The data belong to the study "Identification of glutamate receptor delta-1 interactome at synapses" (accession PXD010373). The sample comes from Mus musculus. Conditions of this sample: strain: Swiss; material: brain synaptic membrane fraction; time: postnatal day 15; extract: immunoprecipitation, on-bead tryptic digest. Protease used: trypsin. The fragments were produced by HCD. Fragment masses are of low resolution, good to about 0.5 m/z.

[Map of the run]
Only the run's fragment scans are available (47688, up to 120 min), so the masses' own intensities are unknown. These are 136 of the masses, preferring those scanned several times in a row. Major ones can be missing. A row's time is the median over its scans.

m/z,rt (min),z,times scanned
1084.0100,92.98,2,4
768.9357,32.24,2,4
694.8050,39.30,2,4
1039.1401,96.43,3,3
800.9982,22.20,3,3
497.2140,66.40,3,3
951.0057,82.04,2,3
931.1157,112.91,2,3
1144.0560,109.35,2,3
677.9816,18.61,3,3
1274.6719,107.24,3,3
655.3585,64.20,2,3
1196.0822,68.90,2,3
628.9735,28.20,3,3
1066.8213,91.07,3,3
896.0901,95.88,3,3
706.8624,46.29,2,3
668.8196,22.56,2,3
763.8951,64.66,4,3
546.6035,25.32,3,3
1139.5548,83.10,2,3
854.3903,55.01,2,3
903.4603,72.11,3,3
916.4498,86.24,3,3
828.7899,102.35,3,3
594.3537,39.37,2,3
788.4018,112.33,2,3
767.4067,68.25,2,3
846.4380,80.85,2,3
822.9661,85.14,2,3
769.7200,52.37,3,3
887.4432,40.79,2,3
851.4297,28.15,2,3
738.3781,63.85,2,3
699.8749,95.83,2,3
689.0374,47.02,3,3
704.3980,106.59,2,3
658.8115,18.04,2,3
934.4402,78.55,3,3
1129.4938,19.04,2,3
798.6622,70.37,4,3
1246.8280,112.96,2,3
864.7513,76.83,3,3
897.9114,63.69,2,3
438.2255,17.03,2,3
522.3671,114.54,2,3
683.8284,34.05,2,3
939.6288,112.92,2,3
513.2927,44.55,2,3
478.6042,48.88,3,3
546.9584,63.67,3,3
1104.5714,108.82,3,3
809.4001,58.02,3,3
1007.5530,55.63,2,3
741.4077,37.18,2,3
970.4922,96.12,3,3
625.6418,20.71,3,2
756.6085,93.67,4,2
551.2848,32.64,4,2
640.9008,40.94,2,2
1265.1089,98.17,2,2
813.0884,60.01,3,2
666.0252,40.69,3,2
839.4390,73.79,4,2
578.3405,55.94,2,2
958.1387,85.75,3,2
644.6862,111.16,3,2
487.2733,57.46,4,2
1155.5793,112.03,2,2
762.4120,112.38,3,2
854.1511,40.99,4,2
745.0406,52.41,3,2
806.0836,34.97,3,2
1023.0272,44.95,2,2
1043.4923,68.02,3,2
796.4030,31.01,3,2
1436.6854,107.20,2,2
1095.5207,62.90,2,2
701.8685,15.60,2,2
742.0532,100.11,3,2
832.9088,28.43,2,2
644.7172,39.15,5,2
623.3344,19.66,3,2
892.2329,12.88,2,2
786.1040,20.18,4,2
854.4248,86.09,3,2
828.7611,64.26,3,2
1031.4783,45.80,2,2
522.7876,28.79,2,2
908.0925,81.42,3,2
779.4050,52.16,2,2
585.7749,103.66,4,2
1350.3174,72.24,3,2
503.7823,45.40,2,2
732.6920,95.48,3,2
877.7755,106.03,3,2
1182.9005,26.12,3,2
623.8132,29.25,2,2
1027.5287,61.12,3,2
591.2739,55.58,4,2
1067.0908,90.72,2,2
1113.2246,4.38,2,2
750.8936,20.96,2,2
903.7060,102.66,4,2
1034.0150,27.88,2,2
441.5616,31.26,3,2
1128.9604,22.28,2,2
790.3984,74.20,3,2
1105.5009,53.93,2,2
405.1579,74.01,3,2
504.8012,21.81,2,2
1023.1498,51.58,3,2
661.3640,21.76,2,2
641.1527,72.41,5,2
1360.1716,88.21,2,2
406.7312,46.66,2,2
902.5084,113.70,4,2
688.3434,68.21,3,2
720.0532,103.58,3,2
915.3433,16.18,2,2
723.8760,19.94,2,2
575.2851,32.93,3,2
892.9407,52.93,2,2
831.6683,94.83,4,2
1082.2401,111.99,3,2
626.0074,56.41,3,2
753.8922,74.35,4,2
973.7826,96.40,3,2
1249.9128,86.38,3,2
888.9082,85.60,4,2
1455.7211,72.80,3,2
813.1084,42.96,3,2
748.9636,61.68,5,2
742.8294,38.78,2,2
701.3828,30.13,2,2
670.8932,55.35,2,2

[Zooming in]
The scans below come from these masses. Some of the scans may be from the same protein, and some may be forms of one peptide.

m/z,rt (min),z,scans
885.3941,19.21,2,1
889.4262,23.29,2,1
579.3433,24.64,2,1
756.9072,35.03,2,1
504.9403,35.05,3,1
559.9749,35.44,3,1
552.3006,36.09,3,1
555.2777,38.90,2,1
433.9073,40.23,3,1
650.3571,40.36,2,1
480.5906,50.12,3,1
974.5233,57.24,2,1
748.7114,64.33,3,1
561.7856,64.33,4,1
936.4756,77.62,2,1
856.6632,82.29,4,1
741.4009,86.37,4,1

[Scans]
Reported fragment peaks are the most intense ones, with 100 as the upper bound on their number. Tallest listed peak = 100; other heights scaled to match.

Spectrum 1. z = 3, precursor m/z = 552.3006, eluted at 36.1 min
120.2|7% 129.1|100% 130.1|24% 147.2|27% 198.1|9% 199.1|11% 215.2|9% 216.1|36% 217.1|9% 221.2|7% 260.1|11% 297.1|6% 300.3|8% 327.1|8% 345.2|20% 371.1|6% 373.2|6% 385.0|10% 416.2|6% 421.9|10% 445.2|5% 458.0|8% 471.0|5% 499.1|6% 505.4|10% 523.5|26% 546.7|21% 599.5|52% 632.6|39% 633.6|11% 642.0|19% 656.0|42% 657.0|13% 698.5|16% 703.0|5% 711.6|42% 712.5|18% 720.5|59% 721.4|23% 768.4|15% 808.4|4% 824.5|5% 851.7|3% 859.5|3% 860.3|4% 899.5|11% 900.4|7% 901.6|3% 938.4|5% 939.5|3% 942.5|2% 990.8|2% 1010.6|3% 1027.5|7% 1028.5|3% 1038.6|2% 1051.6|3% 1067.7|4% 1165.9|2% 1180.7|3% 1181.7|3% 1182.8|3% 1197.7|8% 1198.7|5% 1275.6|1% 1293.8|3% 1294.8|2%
Possible peptides: {"SKEIGLQMHEELLK": 0.99}
Protein: SLIT-ROBO Rho GTPase-activating protein 3 (Srgap3, Q812A2)
Fragment ions:
y1-H2O 129.1
y1 147.2
b2-H2O 198.1
b2-NH3 199.1
b2 216.1
y2 260.1
b3-H2O 327.1
b3 345.2
y3 373.2
y6++ 385.0
y8-H2O++ 505.4
y13+++ 523.5
p-H2O+++ 546.7
y10++ 599.5
b11++ 642.0
y11++ 656.0
b12++ 698.5
y12-H2O++ 711.6
y12++ 720.5
y6 768.4
y7 899.5
y7 isotope 900.4
y8-NH3 1010.6
y8 1027.5
y8 isotope 1028.5
y10 1197.7
y10 isotope 1198.7
y11-NH3 1293.8
y11-NH3 isotope 1294.8

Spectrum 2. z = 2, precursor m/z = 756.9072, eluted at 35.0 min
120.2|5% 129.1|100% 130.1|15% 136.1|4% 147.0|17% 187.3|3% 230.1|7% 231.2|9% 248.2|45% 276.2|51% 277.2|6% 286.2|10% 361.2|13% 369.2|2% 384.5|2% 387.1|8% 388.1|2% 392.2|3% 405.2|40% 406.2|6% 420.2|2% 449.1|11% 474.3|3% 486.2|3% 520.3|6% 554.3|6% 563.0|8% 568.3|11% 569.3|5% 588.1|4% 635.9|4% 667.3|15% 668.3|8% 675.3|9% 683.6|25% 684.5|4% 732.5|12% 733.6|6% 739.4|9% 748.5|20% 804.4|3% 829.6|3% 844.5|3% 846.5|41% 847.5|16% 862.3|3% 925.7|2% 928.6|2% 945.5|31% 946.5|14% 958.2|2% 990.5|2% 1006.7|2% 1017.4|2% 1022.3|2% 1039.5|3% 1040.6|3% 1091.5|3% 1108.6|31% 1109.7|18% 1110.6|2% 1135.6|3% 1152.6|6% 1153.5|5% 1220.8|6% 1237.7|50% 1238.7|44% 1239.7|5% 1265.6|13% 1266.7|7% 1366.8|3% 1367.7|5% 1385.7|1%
Possible peptides: {"FKEYVNGSNLITK": 0.99}
Protein: SLIT-ROBO Rho GTPase-activating protein 3 (Srgap3, Q812A2)
Fragment ions:
y1-H2O 129.1
immonium Y 136.1
y1 147.0
y2-H2O 230.1
y2-NH3 231.2
y2 or a2 248.2
b2 276.2
y3 361.2
b3-H2O 387.1
b3 405.2
b3 isotope 406.2
y4 474.3
b4 568.3
b4 isotope 569.3
b5 667.3
b5 isotope 668.3
y6 675.3
y12++ 683.6
y7 732.5
y7 isotope 733.6
y8 846.5
y8 isotope 847.5
y9-NH3 928.6
y9 945.5
y9 isotope 946.5
b9 1039.5
y10-NH3 1091.5
y10 1108.6
y10 isotope 1109.7
b10-NH3 1135.6
b10 1152.6
b10 isotope 1153.5
y11 1237.7
y11 isotope 1238.7
b11 1265.6
b11 isotope 1266.7
b12 1366.8

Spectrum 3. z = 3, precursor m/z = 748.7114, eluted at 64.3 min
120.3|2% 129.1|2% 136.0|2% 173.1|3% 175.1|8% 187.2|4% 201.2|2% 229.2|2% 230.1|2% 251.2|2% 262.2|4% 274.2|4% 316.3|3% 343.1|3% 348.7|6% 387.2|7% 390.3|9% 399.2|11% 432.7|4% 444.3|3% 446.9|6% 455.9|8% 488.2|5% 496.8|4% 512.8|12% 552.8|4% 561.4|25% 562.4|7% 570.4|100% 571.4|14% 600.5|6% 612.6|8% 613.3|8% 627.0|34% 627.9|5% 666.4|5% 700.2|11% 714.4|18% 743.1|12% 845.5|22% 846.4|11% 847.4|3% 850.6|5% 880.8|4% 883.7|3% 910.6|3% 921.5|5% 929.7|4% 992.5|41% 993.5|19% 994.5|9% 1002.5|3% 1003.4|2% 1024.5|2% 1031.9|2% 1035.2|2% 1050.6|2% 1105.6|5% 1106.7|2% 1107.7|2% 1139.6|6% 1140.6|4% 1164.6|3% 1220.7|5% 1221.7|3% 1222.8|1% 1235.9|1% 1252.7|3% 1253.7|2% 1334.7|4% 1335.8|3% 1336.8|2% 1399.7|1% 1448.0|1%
Possible peptides: {"ESRDHATLNDIFMNNVIVR": 0.99}
Protein: SLIT-ROBO Rho GTPase-activating protein 3 (Srgap3, Q812A2)
Fragment ions:
y1 175.1
b3++ 187.2
y2 274.2
y3 387.2
b7-H2O++ 390.3
b7++ 399.2
b8++ 455.9
b4 488.2
y8++ 496.8
b9++ 512.8
b10-H2O++ 561.4
b10++ 570.4
y5 600.5
b11++ 627.0
y6 714.4
p-H2O+++ 743.1
y7 845.5
y7 isotope 846.4
b8 910.6
y8 992.5
y8 isotope 993.5
b9 1024.5
y9 1105.6
y9 isotope 1106.7
b10 1139.6
b10 isotope 1140.6
y10 1220.7
y10 isotope 1221.7
b11 1252.7
b11 isotope 1253.7
y11 1334.7
y11 isotope 1335.8
b12 1399.7

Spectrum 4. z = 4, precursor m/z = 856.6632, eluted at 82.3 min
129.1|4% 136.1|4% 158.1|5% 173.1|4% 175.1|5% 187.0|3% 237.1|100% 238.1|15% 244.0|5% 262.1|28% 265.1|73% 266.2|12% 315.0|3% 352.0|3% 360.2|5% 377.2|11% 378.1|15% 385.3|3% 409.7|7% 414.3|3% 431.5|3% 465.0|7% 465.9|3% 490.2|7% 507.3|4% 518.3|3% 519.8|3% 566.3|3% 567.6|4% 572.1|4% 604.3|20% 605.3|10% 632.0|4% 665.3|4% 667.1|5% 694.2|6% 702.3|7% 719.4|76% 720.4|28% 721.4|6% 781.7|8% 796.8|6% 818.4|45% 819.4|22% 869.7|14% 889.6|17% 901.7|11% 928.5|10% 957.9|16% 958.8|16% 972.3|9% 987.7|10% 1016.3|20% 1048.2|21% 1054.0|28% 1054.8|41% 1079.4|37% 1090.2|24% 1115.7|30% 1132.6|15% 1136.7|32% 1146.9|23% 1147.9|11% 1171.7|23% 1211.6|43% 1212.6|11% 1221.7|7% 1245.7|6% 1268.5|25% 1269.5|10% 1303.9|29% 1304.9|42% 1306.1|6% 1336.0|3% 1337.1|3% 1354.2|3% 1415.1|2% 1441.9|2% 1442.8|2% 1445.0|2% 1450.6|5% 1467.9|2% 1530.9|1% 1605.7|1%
Possible peptides: {"TYLSAEYNLETSRHEGLDVIENAVDNLDSR": 0.99}
Protein: SLIT-ROBO Rho GTPase-activating protein 3 (Srgap3, Q812A2)
Fragment ions:
immonium Y 136.1
y1-NH3 158.1
y1 175.1
a2 237.1
y2 262.1
b2 265.1
y3 377.2
b3 378.1
y7++ 409.7
y4 490.2
b5-H2O 518.3
y5 604.3
y5 isotope 605.3
b6 665.3
y6-NH3 702.3
y6 719.4
y6 isotope 720.4
y7 818.4
y7 isotope 819.4
b23+++ 869.7
y27+++ 1016.3
y28+++ 1054.0
b28+++ 1054.8
b19++ 1090.2
y10 1132.6
b20++ 1146.9
b21++ 1211.6
y11 1245.7
b11-NH3 or b22++ 1268.5
b23++ 1303.9
y13-NH3 1442.8

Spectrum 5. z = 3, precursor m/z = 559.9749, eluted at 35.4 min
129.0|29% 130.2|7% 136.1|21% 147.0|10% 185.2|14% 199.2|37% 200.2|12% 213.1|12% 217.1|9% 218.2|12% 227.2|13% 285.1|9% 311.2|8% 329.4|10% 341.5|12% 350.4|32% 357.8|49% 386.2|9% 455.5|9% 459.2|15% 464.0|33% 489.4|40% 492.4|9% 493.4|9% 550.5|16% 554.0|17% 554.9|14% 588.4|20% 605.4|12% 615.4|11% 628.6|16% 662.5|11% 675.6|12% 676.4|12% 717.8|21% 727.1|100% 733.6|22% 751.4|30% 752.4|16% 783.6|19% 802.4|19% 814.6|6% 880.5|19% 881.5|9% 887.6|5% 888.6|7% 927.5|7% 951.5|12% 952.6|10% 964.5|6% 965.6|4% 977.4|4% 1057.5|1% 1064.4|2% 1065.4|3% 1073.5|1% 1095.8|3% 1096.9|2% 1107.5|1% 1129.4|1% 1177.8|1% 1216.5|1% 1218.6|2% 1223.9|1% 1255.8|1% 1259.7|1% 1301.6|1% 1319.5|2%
Possible peptides: {"KDKEIIAEYEAQIK": 0.99}
Protein: SLIT-ROBO Rho GTPase-activating protein 3 (Srgap3, Q812A2)
Fragment ions:
y1-H2O 129.0
immonium Y 136.1
y1 147.0
y4 459.2
b8++ 464.0
p-H2O+++ 554.0
y5 588.4
y12++ 717.8
y6 751.4
y6 isotope 752.4
y7 880.5
y7 isotope 881.5
b8 927.5
y8 951.5
y9 1064.4

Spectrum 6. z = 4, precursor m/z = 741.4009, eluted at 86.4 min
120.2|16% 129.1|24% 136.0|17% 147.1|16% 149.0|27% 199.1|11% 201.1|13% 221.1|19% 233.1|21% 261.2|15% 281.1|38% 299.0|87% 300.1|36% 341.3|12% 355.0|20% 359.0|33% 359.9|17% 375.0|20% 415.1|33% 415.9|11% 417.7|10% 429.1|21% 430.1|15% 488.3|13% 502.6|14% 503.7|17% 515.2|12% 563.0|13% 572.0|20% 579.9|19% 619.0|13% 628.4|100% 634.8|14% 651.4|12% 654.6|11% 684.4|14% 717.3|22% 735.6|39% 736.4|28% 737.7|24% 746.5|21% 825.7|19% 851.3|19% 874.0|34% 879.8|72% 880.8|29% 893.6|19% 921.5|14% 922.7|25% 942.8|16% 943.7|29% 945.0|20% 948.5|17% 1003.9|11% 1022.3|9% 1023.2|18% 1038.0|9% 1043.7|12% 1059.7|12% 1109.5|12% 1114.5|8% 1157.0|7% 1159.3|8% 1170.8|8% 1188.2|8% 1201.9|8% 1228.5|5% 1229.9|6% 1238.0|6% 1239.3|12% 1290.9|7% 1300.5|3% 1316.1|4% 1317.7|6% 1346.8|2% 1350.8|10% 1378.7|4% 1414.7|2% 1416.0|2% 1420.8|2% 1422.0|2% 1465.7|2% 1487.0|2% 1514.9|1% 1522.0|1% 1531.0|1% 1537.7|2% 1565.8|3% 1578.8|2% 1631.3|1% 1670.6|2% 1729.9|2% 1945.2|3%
Possible peptides: {"FINLYGLQQQGIFRVPGSQVEVNDIK": 0.90}
Protein: SLIT-ROBO Rho GTPase-activating protein 3 (Srgap3, Q812A2)
Fragment ions:
y1-H2O 129.1
immonium Y 136.0
y1 147.1
a2 233.1
b2 261.2
y6++ 359.0
y3 or b3 375.0
b4 488.3
b5 651.4
y6 717.3
y22+++ 825.7
y15++ 851.3
y16++ 879.8
a8 921.5
y17++ 943.7
b20-H2O++ 1114.5
y21++ 1157.0
b21++ 1188.2
b22-H2O++ 1228.5

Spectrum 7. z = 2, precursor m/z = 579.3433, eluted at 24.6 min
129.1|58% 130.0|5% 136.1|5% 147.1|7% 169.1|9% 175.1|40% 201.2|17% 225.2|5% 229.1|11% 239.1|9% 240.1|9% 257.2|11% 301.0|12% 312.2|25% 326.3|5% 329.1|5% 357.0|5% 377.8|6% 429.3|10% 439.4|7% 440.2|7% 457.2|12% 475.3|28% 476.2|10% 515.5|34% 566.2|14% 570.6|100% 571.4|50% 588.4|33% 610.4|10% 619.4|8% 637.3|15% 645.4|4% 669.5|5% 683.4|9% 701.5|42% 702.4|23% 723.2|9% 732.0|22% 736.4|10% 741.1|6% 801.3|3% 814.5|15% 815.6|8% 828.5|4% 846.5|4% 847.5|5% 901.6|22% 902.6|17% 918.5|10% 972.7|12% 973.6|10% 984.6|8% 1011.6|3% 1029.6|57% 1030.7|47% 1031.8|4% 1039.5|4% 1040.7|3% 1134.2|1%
Possible peptides: {"KGASLLLYHR": 0.99}
Protein: SLIT-ROBO Rho GTPase-activating protein 3 (Srgap3, Q812A2) (or a close relative)
Fragment ions:
immonium Y 136.1
b2-NH3 169.1
y1 175.1
b3-H2O 239.1
b3 257.2
y2 312.2
b4-H2O 326.3
b5-H2O 439.4
b5-NH3 440.2
b5 or y3-H2O 457.2
y3 475.3
y3 isotope 476.2
y9++ 515.5
p-H2O++ 570.6
y4 588.4
b7 683.4
y5 701.5
y5 isotope 702.4
y6 814.5
y6 isotope 815.6
b8-H2O 828.5
b8 846.5
y7 901.6
y8 972.7
y9-H2O 1011.6
y9 1029.6
y9 isotope 1030.7

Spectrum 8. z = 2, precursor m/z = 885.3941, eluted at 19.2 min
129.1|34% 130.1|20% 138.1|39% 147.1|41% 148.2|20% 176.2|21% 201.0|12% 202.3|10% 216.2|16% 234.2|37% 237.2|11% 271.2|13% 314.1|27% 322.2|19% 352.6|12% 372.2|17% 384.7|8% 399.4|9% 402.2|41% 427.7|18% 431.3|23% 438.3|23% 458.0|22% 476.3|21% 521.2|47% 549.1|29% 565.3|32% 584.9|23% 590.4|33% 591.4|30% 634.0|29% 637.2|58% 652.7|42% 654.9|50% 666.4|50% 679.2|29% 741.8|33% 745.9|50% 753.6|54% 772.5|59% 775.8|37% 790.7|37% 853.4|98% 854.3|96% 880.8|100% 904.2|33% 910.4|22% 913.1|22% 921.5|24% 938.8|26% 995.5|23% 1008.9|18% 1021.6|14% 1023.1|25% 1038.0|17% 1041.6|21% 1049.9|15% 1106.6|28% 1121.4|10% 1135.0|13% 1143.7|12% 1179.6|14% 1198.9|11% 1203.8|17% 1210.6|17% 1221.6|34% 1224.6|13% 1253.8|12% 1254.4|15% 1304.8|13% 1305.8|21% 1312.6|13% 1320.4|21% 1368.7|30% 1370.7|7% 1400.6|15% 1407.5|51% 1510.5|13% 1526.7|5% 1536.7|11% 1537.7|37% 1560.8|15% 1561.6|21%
Possible peptides: {"TYHM(+15.99)YHAESISAESK": 0.99}
Protein: SLIT-ROBO Rho GTPase-activating protein 3 (Srgap3, Q812A2)
Fragment ions:
y1-H2O 129.1
y1 147.1
y2-H2O 216.2
y2 234.2
a2 237.2
b3 402.2
y5 521.2
b4 549.1
y13++ 753.6
y9 921.5
y11 1221.6
y12 1368.7
b12 1407.5
b13 1536.7

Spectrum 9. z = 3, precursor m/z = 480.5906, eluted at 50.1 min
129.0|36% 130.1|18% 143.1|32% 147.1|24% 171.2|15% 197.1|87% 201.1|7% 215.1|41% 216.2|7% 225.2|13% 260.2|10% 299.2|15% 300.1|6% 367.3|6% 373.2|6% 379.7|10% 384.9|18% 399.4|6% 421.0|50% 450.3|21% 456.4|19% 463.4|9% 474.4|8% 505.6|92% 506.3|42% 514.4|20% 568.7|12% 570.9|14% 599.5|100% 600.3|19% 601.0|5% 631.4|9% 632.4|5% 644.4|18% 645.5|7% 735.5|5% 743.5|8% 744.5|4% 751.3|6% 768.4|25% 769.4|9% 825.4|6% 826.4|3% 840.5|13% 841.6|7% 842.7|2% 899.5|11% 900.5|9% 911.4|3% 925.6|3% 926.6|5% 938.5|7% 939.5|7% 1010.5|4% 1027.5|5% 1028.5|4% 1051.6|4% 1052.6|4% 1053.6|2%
Relative to scan 1, this peptide measures about 215.13 Da lighter. The peaks in common include scan 1's y1, y2, y3, y6, y6++, y7, y8 and y10++.
Possible peptides: {"EIGLQMHEELLK": 0.99}
Protein: SLIT-ROBO Rho GTPase-activating protein 3 (Srgap3, Q812A2)
Fragment ions:
y1-H2O 129.0
y1 147.1
a2 215.1
b2-H2O 225.2
y2 260.2
y3 373.2
y6++ 384.9
y7++ 450.3
y8++ 514.4
y9++ 570.9
y10++ 599.5
y5 631.4
y5 isotope 632.4
y6 768.4
y6 isotope 769.4
y7 899.5
b8 938.5
y8-NH3 1010.5
y8 1027.5
y8 isotope 1028.5

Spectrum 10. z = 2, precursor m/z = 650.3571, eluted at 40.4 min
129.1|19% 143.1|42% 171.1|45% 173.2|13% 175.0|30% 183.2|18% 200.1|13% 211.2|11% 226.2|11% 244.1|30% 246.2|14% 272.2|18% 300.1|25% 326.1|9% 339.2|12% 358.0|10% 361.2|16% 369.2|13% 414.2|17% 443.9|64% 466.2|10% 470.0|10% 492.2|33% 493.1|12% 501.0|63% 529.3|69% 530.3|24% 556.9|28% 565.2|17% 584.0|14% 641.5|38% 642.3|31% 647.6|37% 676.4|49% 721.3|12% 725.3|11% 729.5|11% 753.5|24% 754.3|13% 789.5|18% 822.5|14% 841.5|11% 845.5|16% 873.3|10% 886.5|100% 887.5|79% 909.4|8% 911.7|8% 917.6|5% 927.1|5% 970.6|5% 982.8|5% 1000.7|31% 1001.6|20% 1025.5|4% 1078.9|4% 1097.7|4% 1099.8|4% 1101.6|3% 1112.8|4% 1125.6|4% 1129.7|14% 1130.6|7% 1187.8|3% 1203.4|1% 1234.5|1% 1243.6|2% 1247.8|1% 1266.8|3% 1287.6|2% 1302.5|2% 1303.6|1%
Possible peptides: {"GLENPLFPKER": 0.99}
Protein: SLIT-ROBO Rho GTPase-activating protein 3 (Srgap3, Q812A2) (or a close relative)
Fragment ions:
a2 143.1
b2 171.1
y1 175.0
a3 272.2
b3 300.1
b4 414.2
y7++ 443.9
y8++ 501.0
y4 529.3
y4 isotope 530.3
y9++ 565.2
p-H2O++ 641.5
y5 676.4
b7-H2O 753.5
b7-H2O isotope 754.3
y6 789.5
y7 886.5
y8 1000.7
y8 isotope 1001.6
a10 1097.7
b10 1125.6
y9 1129.7
y9 isotope 1130.6

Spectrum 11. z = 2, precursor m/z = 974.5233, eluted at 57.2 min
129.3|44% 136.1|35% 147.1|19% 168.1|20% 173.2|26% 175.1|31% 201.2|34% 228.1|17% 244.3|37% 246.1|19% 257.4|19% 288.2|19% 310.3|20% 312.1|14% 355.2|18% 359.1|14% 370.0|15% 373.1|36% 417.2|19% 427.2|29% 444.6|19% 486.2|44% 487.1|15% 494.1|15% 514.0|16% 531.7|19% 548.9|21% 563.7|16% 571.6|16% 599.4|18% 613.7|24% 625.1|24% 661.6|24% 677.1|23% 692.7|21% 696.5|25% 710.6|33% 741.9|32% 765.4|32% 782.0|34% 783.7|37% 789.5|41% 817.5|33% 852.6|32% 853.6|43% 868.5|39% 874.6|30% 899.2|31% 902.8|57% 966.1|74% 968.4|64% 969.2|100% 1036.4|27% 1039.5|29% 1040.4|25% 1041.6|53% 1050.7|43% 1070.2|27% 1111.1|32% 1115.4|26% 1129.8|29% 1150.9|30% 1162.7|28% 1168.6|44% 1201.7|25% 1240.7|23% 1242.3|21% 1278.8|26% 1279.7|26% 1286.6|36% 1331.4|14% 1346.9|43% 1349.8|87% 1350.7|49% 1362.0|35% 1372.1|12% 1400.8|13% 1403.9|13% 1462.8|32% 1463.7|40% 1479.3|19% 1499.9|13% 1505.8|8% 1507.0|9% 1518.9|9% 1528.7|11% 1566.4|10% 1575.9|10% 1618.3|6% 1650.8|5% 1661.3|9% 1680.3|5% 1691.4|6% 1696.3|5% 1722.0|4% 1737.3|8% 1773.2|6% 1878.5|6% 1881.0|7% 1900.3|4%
Possible peptides: {"DKEIIAEYEAQIKEIR": 0.99}
Protein: SLIT-ROBO Rho GTPase-activating protein 3 (Srgap3, Q812A2)
Fragment ions:
immonium Y 136.1
y1 175.1
b2 244.3
y2 288.2
b3-H2O 355.2
b3 373.1
y3 417.2
b4 486.2
b4 isotope 487.1
y8++ 494.1
b5 599.4
b10 1162.7
y10 1278.8
y10 isotope 1279.7
y11 1349.8
y11 isotope 1350.7
b12 1403.9
y12 1462.8
y13 1575.9

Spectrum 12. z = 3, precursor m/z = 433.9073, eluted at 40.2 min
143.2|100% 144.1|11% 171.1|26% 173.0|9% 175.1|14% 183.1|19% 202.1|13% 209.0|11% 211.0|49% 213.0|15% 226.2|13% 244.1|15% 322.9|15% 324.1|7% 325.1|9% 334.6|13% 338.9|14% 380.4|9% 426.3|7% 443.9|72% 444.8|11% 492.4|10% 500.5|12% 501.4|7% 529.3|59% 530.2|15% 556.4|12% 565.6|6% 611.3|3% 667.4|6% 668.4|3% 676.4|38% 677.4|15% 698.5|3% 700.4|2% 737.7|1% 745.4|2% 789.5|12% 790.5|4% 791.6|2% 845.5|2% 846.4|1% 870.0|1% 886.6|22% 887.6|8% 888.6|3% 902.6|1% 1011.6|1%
The same neutral mass as scan 10, at another charge and at about the same time. Shared peaks include scan 10's b2, y1, y4, y5, y6, y7, y7++ and y9++.
Possible peptides: {"GLENPLFPKER": 0.99}
Protein: SLIT-ROBO Rho GTPase-activating protein 3 (Srgap3, Q812A2) (or a close relative)
Fragment ions:
a2 143.2
b2 171.1
y1 175.1
y5+++ 226.2
y8+++ 334.6
y5++ 338.9
y7++ 443.9
y4 529.3
y4 isotope 530.2
y9-H2O++ 556.4
y9++ 565.6
y5 676.4
y5 isotope 677.4
y6 789.5
y6 isotope 790.5
y7 886.6
y7 isotope 887.6

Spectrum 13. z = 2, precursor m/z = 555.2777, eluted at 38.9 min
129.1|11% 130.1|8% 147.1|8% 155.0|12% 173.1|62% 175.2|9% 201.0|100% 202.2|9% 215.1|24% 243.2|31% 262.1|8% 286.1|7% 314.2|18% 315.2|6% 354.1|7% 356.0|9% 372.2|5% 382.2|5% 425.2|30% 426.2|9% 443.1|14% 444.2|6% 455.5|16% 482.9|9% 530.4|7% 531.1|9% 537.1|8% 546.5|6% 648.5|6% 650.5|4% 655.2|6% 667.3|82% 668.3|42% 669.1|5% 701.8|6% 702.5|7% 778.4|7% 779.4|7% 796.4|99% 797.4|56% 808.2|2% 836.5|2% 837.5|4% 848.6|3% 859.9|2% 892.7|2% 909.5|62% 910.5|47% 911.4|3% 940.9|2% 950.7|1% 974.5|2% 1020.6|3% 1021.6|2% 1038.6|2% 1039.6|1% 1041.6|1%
Possible peptides: {"AEIELEYSR": 0.99}
Protein: SLIT-ROBO Rho GTPase-activating protein 3 (Srgap3, Q812A2)
Fragment ions:
a2 173.1
y1 175.2
b2 201.0
y2 262.1
a3 286.1
b3 314.2
y3 425.2
y3 isotope 426.2
b4 443.1
y7++ 455.5
y5 667.3
y5 isotope 668.3
y6-H2O 778.4
y6 796.4
y6 isotope 797.4
y7 909.5
y8-H2O 1020.6
y8 1038.6
y8 isotope 1039.6

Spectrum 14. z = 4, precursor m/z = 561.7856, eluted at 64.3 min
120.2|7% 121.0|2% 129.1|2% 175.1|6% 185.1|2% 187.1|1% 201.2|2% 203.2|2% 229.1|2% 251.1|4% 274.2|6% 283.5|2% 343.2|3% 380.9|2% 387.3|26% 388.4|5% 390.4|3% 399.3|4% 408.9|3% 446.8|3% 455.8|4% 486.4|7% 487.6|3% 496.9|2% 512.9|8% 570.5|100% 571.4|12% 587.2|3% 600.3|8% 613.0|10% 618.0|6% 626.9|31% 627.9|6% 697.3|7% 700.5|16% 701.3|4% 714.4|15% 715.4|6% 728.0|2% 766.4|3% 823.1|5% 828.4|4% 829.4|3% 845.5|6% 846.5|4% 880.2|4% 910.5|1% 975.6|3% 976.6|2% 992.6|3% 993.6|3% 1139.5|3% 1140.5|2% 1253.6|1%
Same neutral mass as scan 3, at another charge and at about the same time. Recurring here: that scan's y1, y2, y3, y5, y6, y7, y8 and y8++.
Possible peptides: {"ESRDHATLNDIFMNNVIVR": 0.99}
Protein: SLIT-ROBO Rho GTPase-activating protein 3 (Srgap3, Q812A2)
Fragment ions:
immonium F 120.2
y1 175.1
y2 274.2
y3 387.3
y3 isotope 388.4
b7++ 399.3
b8++ 455.8
y4 486.4
y4 isotope 487.6
y8++ 496.9
b9++ 512.9
b10++ 570.5
y5 600.3
b11++ 626.9
b12++ 700.5
y6 714.4
b14++ 823.1
y7-NH3 828.4
y7 845.5
y7 isotope 846.5
b15++ 880.2
b8 910.5
y8-NH3 975.6
y8-NH3 isotope 976.6
y8 992.6
b10 1139.5
b10 isotope 1140.5

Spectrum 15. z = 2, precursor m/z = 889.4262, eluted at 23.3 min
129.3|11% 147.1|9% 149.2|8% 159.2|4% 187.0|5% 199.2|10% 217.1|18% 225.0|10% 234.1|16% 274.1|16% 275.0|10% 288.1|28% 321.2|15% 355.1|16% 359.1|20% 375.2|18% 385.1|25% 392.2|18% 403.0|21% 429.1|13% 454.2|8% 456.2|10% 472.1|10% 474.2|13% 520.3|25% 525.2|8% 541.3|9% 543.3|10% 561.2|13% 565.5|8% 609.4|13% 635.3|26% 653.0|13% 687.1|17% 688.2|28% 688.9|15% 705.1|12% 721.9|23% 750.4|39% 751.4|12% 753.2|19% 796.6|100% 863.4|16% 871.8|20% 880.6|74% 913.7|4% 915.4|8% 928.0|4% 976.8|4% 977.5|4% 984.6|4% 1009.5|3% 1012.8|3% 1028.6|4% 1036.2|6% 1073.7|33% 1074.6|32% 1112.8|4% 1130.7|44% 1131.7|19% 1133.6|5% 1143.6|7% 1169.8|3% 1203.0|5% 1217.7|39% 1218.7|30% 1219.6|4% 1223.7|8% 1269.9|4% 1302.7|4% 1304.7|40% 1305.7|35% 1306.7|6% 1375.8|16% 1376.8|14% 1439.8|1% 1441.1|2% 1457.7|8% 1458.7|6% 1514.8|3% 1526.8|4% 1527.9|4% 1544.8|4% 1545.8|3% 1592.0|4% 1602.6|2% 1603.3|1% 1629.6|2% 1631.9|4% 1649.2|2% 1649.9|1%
Possible peptides: {"ADSEASSGPLLDDKASSK": 0.99}
Protein: SLIT-ROBO Rho GTPase-activating protein 3 (Srgap3, Q812A2)
Fragment ions:
y1 147.1
a2 159.2
b2 187.0
y2-NH3 217.1
y2 234.1
b3 274.1
y3 321.2
a4 or y4-NH3 375.2
b4-H2O 385.1
y4 392.2
b4 403.0
b5-H2O 456.2
b5 474.2
y5 520.3
b6-H2O 543.3
b6 561.2
y12++ 609.4
y6 635.3
y13++ 653.0
b8-NH3 or y14++ 688.2
y7 750.4
y7 isotope 751.4
y15++ 753.2
y16++ 796.6
y8 863.4
p-H2O++ 880.6
b10 915.4
b11 1028.6
y10 1073.7
y11 1130.7
y11 isotope 1131.7
b12 1143.6
y12 1217.7
y12 isotope 1218.7
y13 1304.7
y13 isotope 1305.7
y14 1375.8
y14 isotope 1376.8
b15-H2O 1439.8
b15 1457.7
b15 isotope 1458.7
b16-H2O 1526.8
b16 1544.8
b16 isotope 1545.8
y16 1592.0
b17 1631.9

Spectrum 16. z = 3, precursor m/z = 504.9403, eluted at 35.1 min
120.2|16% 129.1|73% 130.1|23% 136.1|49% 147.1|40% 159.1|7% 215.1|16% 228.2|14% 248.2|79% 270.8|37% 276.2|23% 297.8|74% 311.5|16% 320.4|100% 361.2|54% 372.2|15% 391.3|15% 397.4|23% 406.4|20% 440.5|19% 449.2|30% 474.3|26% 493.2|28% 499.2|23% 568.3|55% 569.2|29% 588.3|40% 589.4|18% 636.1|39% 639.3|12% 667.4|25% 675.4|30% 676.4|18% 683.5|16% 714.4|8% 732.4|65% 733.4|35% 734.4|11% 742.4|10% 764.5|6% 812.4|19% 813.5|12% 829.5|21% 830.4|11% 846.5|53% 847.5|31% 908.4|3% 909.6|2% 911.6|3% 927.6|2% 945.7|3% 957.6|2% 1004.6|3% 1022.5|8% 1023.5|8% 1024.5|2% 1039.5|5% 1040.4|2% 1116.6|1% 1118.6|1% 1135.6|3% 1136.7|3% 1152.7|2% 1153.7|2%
The same neutral mass as scan 2, at another charge and at about the same time. The peaks in common include that scan's y1, y3, y4, y6, y7, y8, y9 and y12++.
Possible peptides: {"FKEYVNGSNLITK": 0.99}
Protein: SLIT-ROBO Rho GTPase-activating protein 3 (Srgap3, Q812A2)
Fragment ions:
y1-H2O 129.1
immonium Y 136.1
y1 147.1
y2 248.2
b2 276.2
y3 361.2
b6++ 391.3
y4 474.3
p-H2O+++ 499.2
b4 568.3
y5 588.3
y5 isotope 589.4
b5 667.4
y6 675.4
y12++ 683.5
y7-H2O 714.4
y7 732.4
y7 isotope 733.4
y8-NH3 829.5
y8-NH3 isotope 830.4
y8 846.5
y8 isotope 847.5
b8-NH3 908.4
b8-NH3 isotope 909.6
y9 945.7
b9-NH3 1022.5
b9 1039.5
b9 isotope 1040.4
b10-NH3 1135.6
b10-NH3 isotope 1136.7
b10 1152.7

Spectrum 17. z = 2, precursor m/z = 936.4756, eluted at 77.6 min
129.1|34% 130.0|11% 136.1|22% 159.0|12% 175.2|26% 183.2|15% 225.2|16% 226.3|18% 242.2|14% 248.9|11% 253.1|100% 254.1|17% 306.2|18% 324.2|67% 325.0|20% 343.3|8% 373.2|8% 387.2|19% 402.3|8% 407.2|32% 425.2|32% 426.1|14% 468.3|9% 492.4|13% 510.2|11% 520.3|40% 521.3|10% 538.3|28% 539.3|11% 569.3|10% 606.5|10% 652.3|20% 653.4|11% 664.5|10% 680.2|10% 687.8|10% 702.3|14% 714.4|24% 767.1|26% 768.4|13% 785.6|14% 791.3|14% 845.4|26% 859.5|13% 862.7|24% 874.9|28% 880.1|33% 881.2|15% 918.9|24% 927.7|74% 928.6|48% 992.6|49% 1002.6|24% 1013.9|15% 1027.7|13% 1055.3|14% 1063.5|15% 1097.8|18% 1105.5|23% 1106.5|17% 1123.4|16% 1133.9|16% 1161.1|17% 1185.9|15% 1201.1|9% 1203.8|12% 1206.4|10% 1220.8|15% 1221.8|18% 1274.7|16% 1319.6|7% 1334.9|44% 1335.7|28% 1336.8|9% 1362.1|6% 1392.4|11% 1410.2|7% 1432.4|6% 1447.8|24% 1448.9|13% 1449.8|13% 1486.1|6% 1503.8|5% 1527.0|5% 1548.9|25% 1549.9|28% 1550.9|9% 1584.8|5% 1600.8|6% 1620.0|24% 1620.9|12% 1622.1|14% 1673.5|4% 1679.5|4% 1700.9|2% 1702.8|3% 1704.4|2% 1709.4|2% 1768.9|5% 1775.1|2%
Compared with scan 3, the neutral mass is about 372.18 Da lighter. Shared peaks include that scan's y1, y3, y6, y7, y8, y9, y10 and y11. Shifted by that mass: scan 3's b8 to 538.3 (b5 here), b9 to 652.3 (b6 here), b10 to 767.1 (b7 here), b12 to 1027.7 (b9 here).
Possible peptides: {"DHATLNDIFMNNVIVR": 0.99}
Protein: SLIT-ROBO Rho GTPase-activating protein 3 (Srgap3, Q812A2)
Fragment ions:
y1 175.2
a2 225.2
b2 253.1
b3-H2O 306.2
b3 324.2
y3 387.2
b4-H2O 407.2
b4 425.2
y4-H2O 468.3
a5 510.2
b5-H2O 520.3
b5-H2O isotope 521.3
b5 538.3
b5 isotope 539.3
b6 652.3
y6 714.4
b7 767.1
y7 845.4
p-H2O++ 927.7
y8 992.6
b9 1027.7
y9 1105.5
y9 isotope 1106.5
y10 1220.8
y11 1334.9
y11 isotope 1335.7
y12 1447.8
y12 isotope 1448.9
y13 1548.9
y13 isotope 1549.9
y14 1620.0
y14 isotope 1620.9

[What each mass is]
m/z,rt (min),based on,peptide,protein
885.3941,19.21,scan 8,TYHM(+15.99)YHAESISAESK,Srgap3
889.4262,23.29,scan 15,ADSEASSGPLLDDKASSK,Srgap3
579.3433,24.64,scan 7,KGASLLLYHR,Srgap3 (or a close relative)
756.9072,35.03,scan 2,FKEYVNGSNLITK,Srgap3
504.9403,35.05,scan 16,FKEYVNGSNLITK,Srgap3
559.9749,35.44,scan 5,KDKEIIAEYEAQIK,Srgap3
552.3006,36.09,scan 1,SKEIGLQMHEELLK,Srgap3
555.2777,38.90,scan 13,AEIELEYSR,Srgap3
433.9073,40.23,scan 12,GLENPLFPKER,Srgap3 (or a close relative)
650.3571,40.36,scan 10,GLENPLFPKER,Srgap3 (or a close relative)
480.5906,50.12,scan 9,EIGLQMHEELLK,Srgap3
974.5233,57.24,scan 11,DKEIIAEYEAQIKEIR,Srgap3
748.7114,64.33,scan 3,ESRDHATLNDIFMNNVIVR,Srgap3
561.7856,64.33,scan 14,ESRDHATLNDIFMNNVIVR,Srgap3
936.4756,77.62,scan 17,DHATLNDIFMNNVIVR,Srgap3
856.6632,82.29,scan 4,TYLSAEYNLETSRHEGLDVIENAVDNLDSR,Srgap3
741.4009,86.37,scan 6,FINLYGLQQQGIFRVPGSQVEVNDIK,Srgap3

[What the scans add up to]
- Scans 1, 2, 3, 4, 5, 6, 7, 8, 9, 10, 11, 12, 13, 14, 15, 16 and 17: 14 peptides of SLIT-ROBO Rho GTPase-activating protein 3 (Srgap3, Q812A2). These scans cover residues 9-25, 57-65, 109-127, 142-155, 166-180, 283-312, 443-455, 529-554, 586-596, 767-776 and 815-832 of its 1099 residues. 2 of the peptides could also come from a close relative.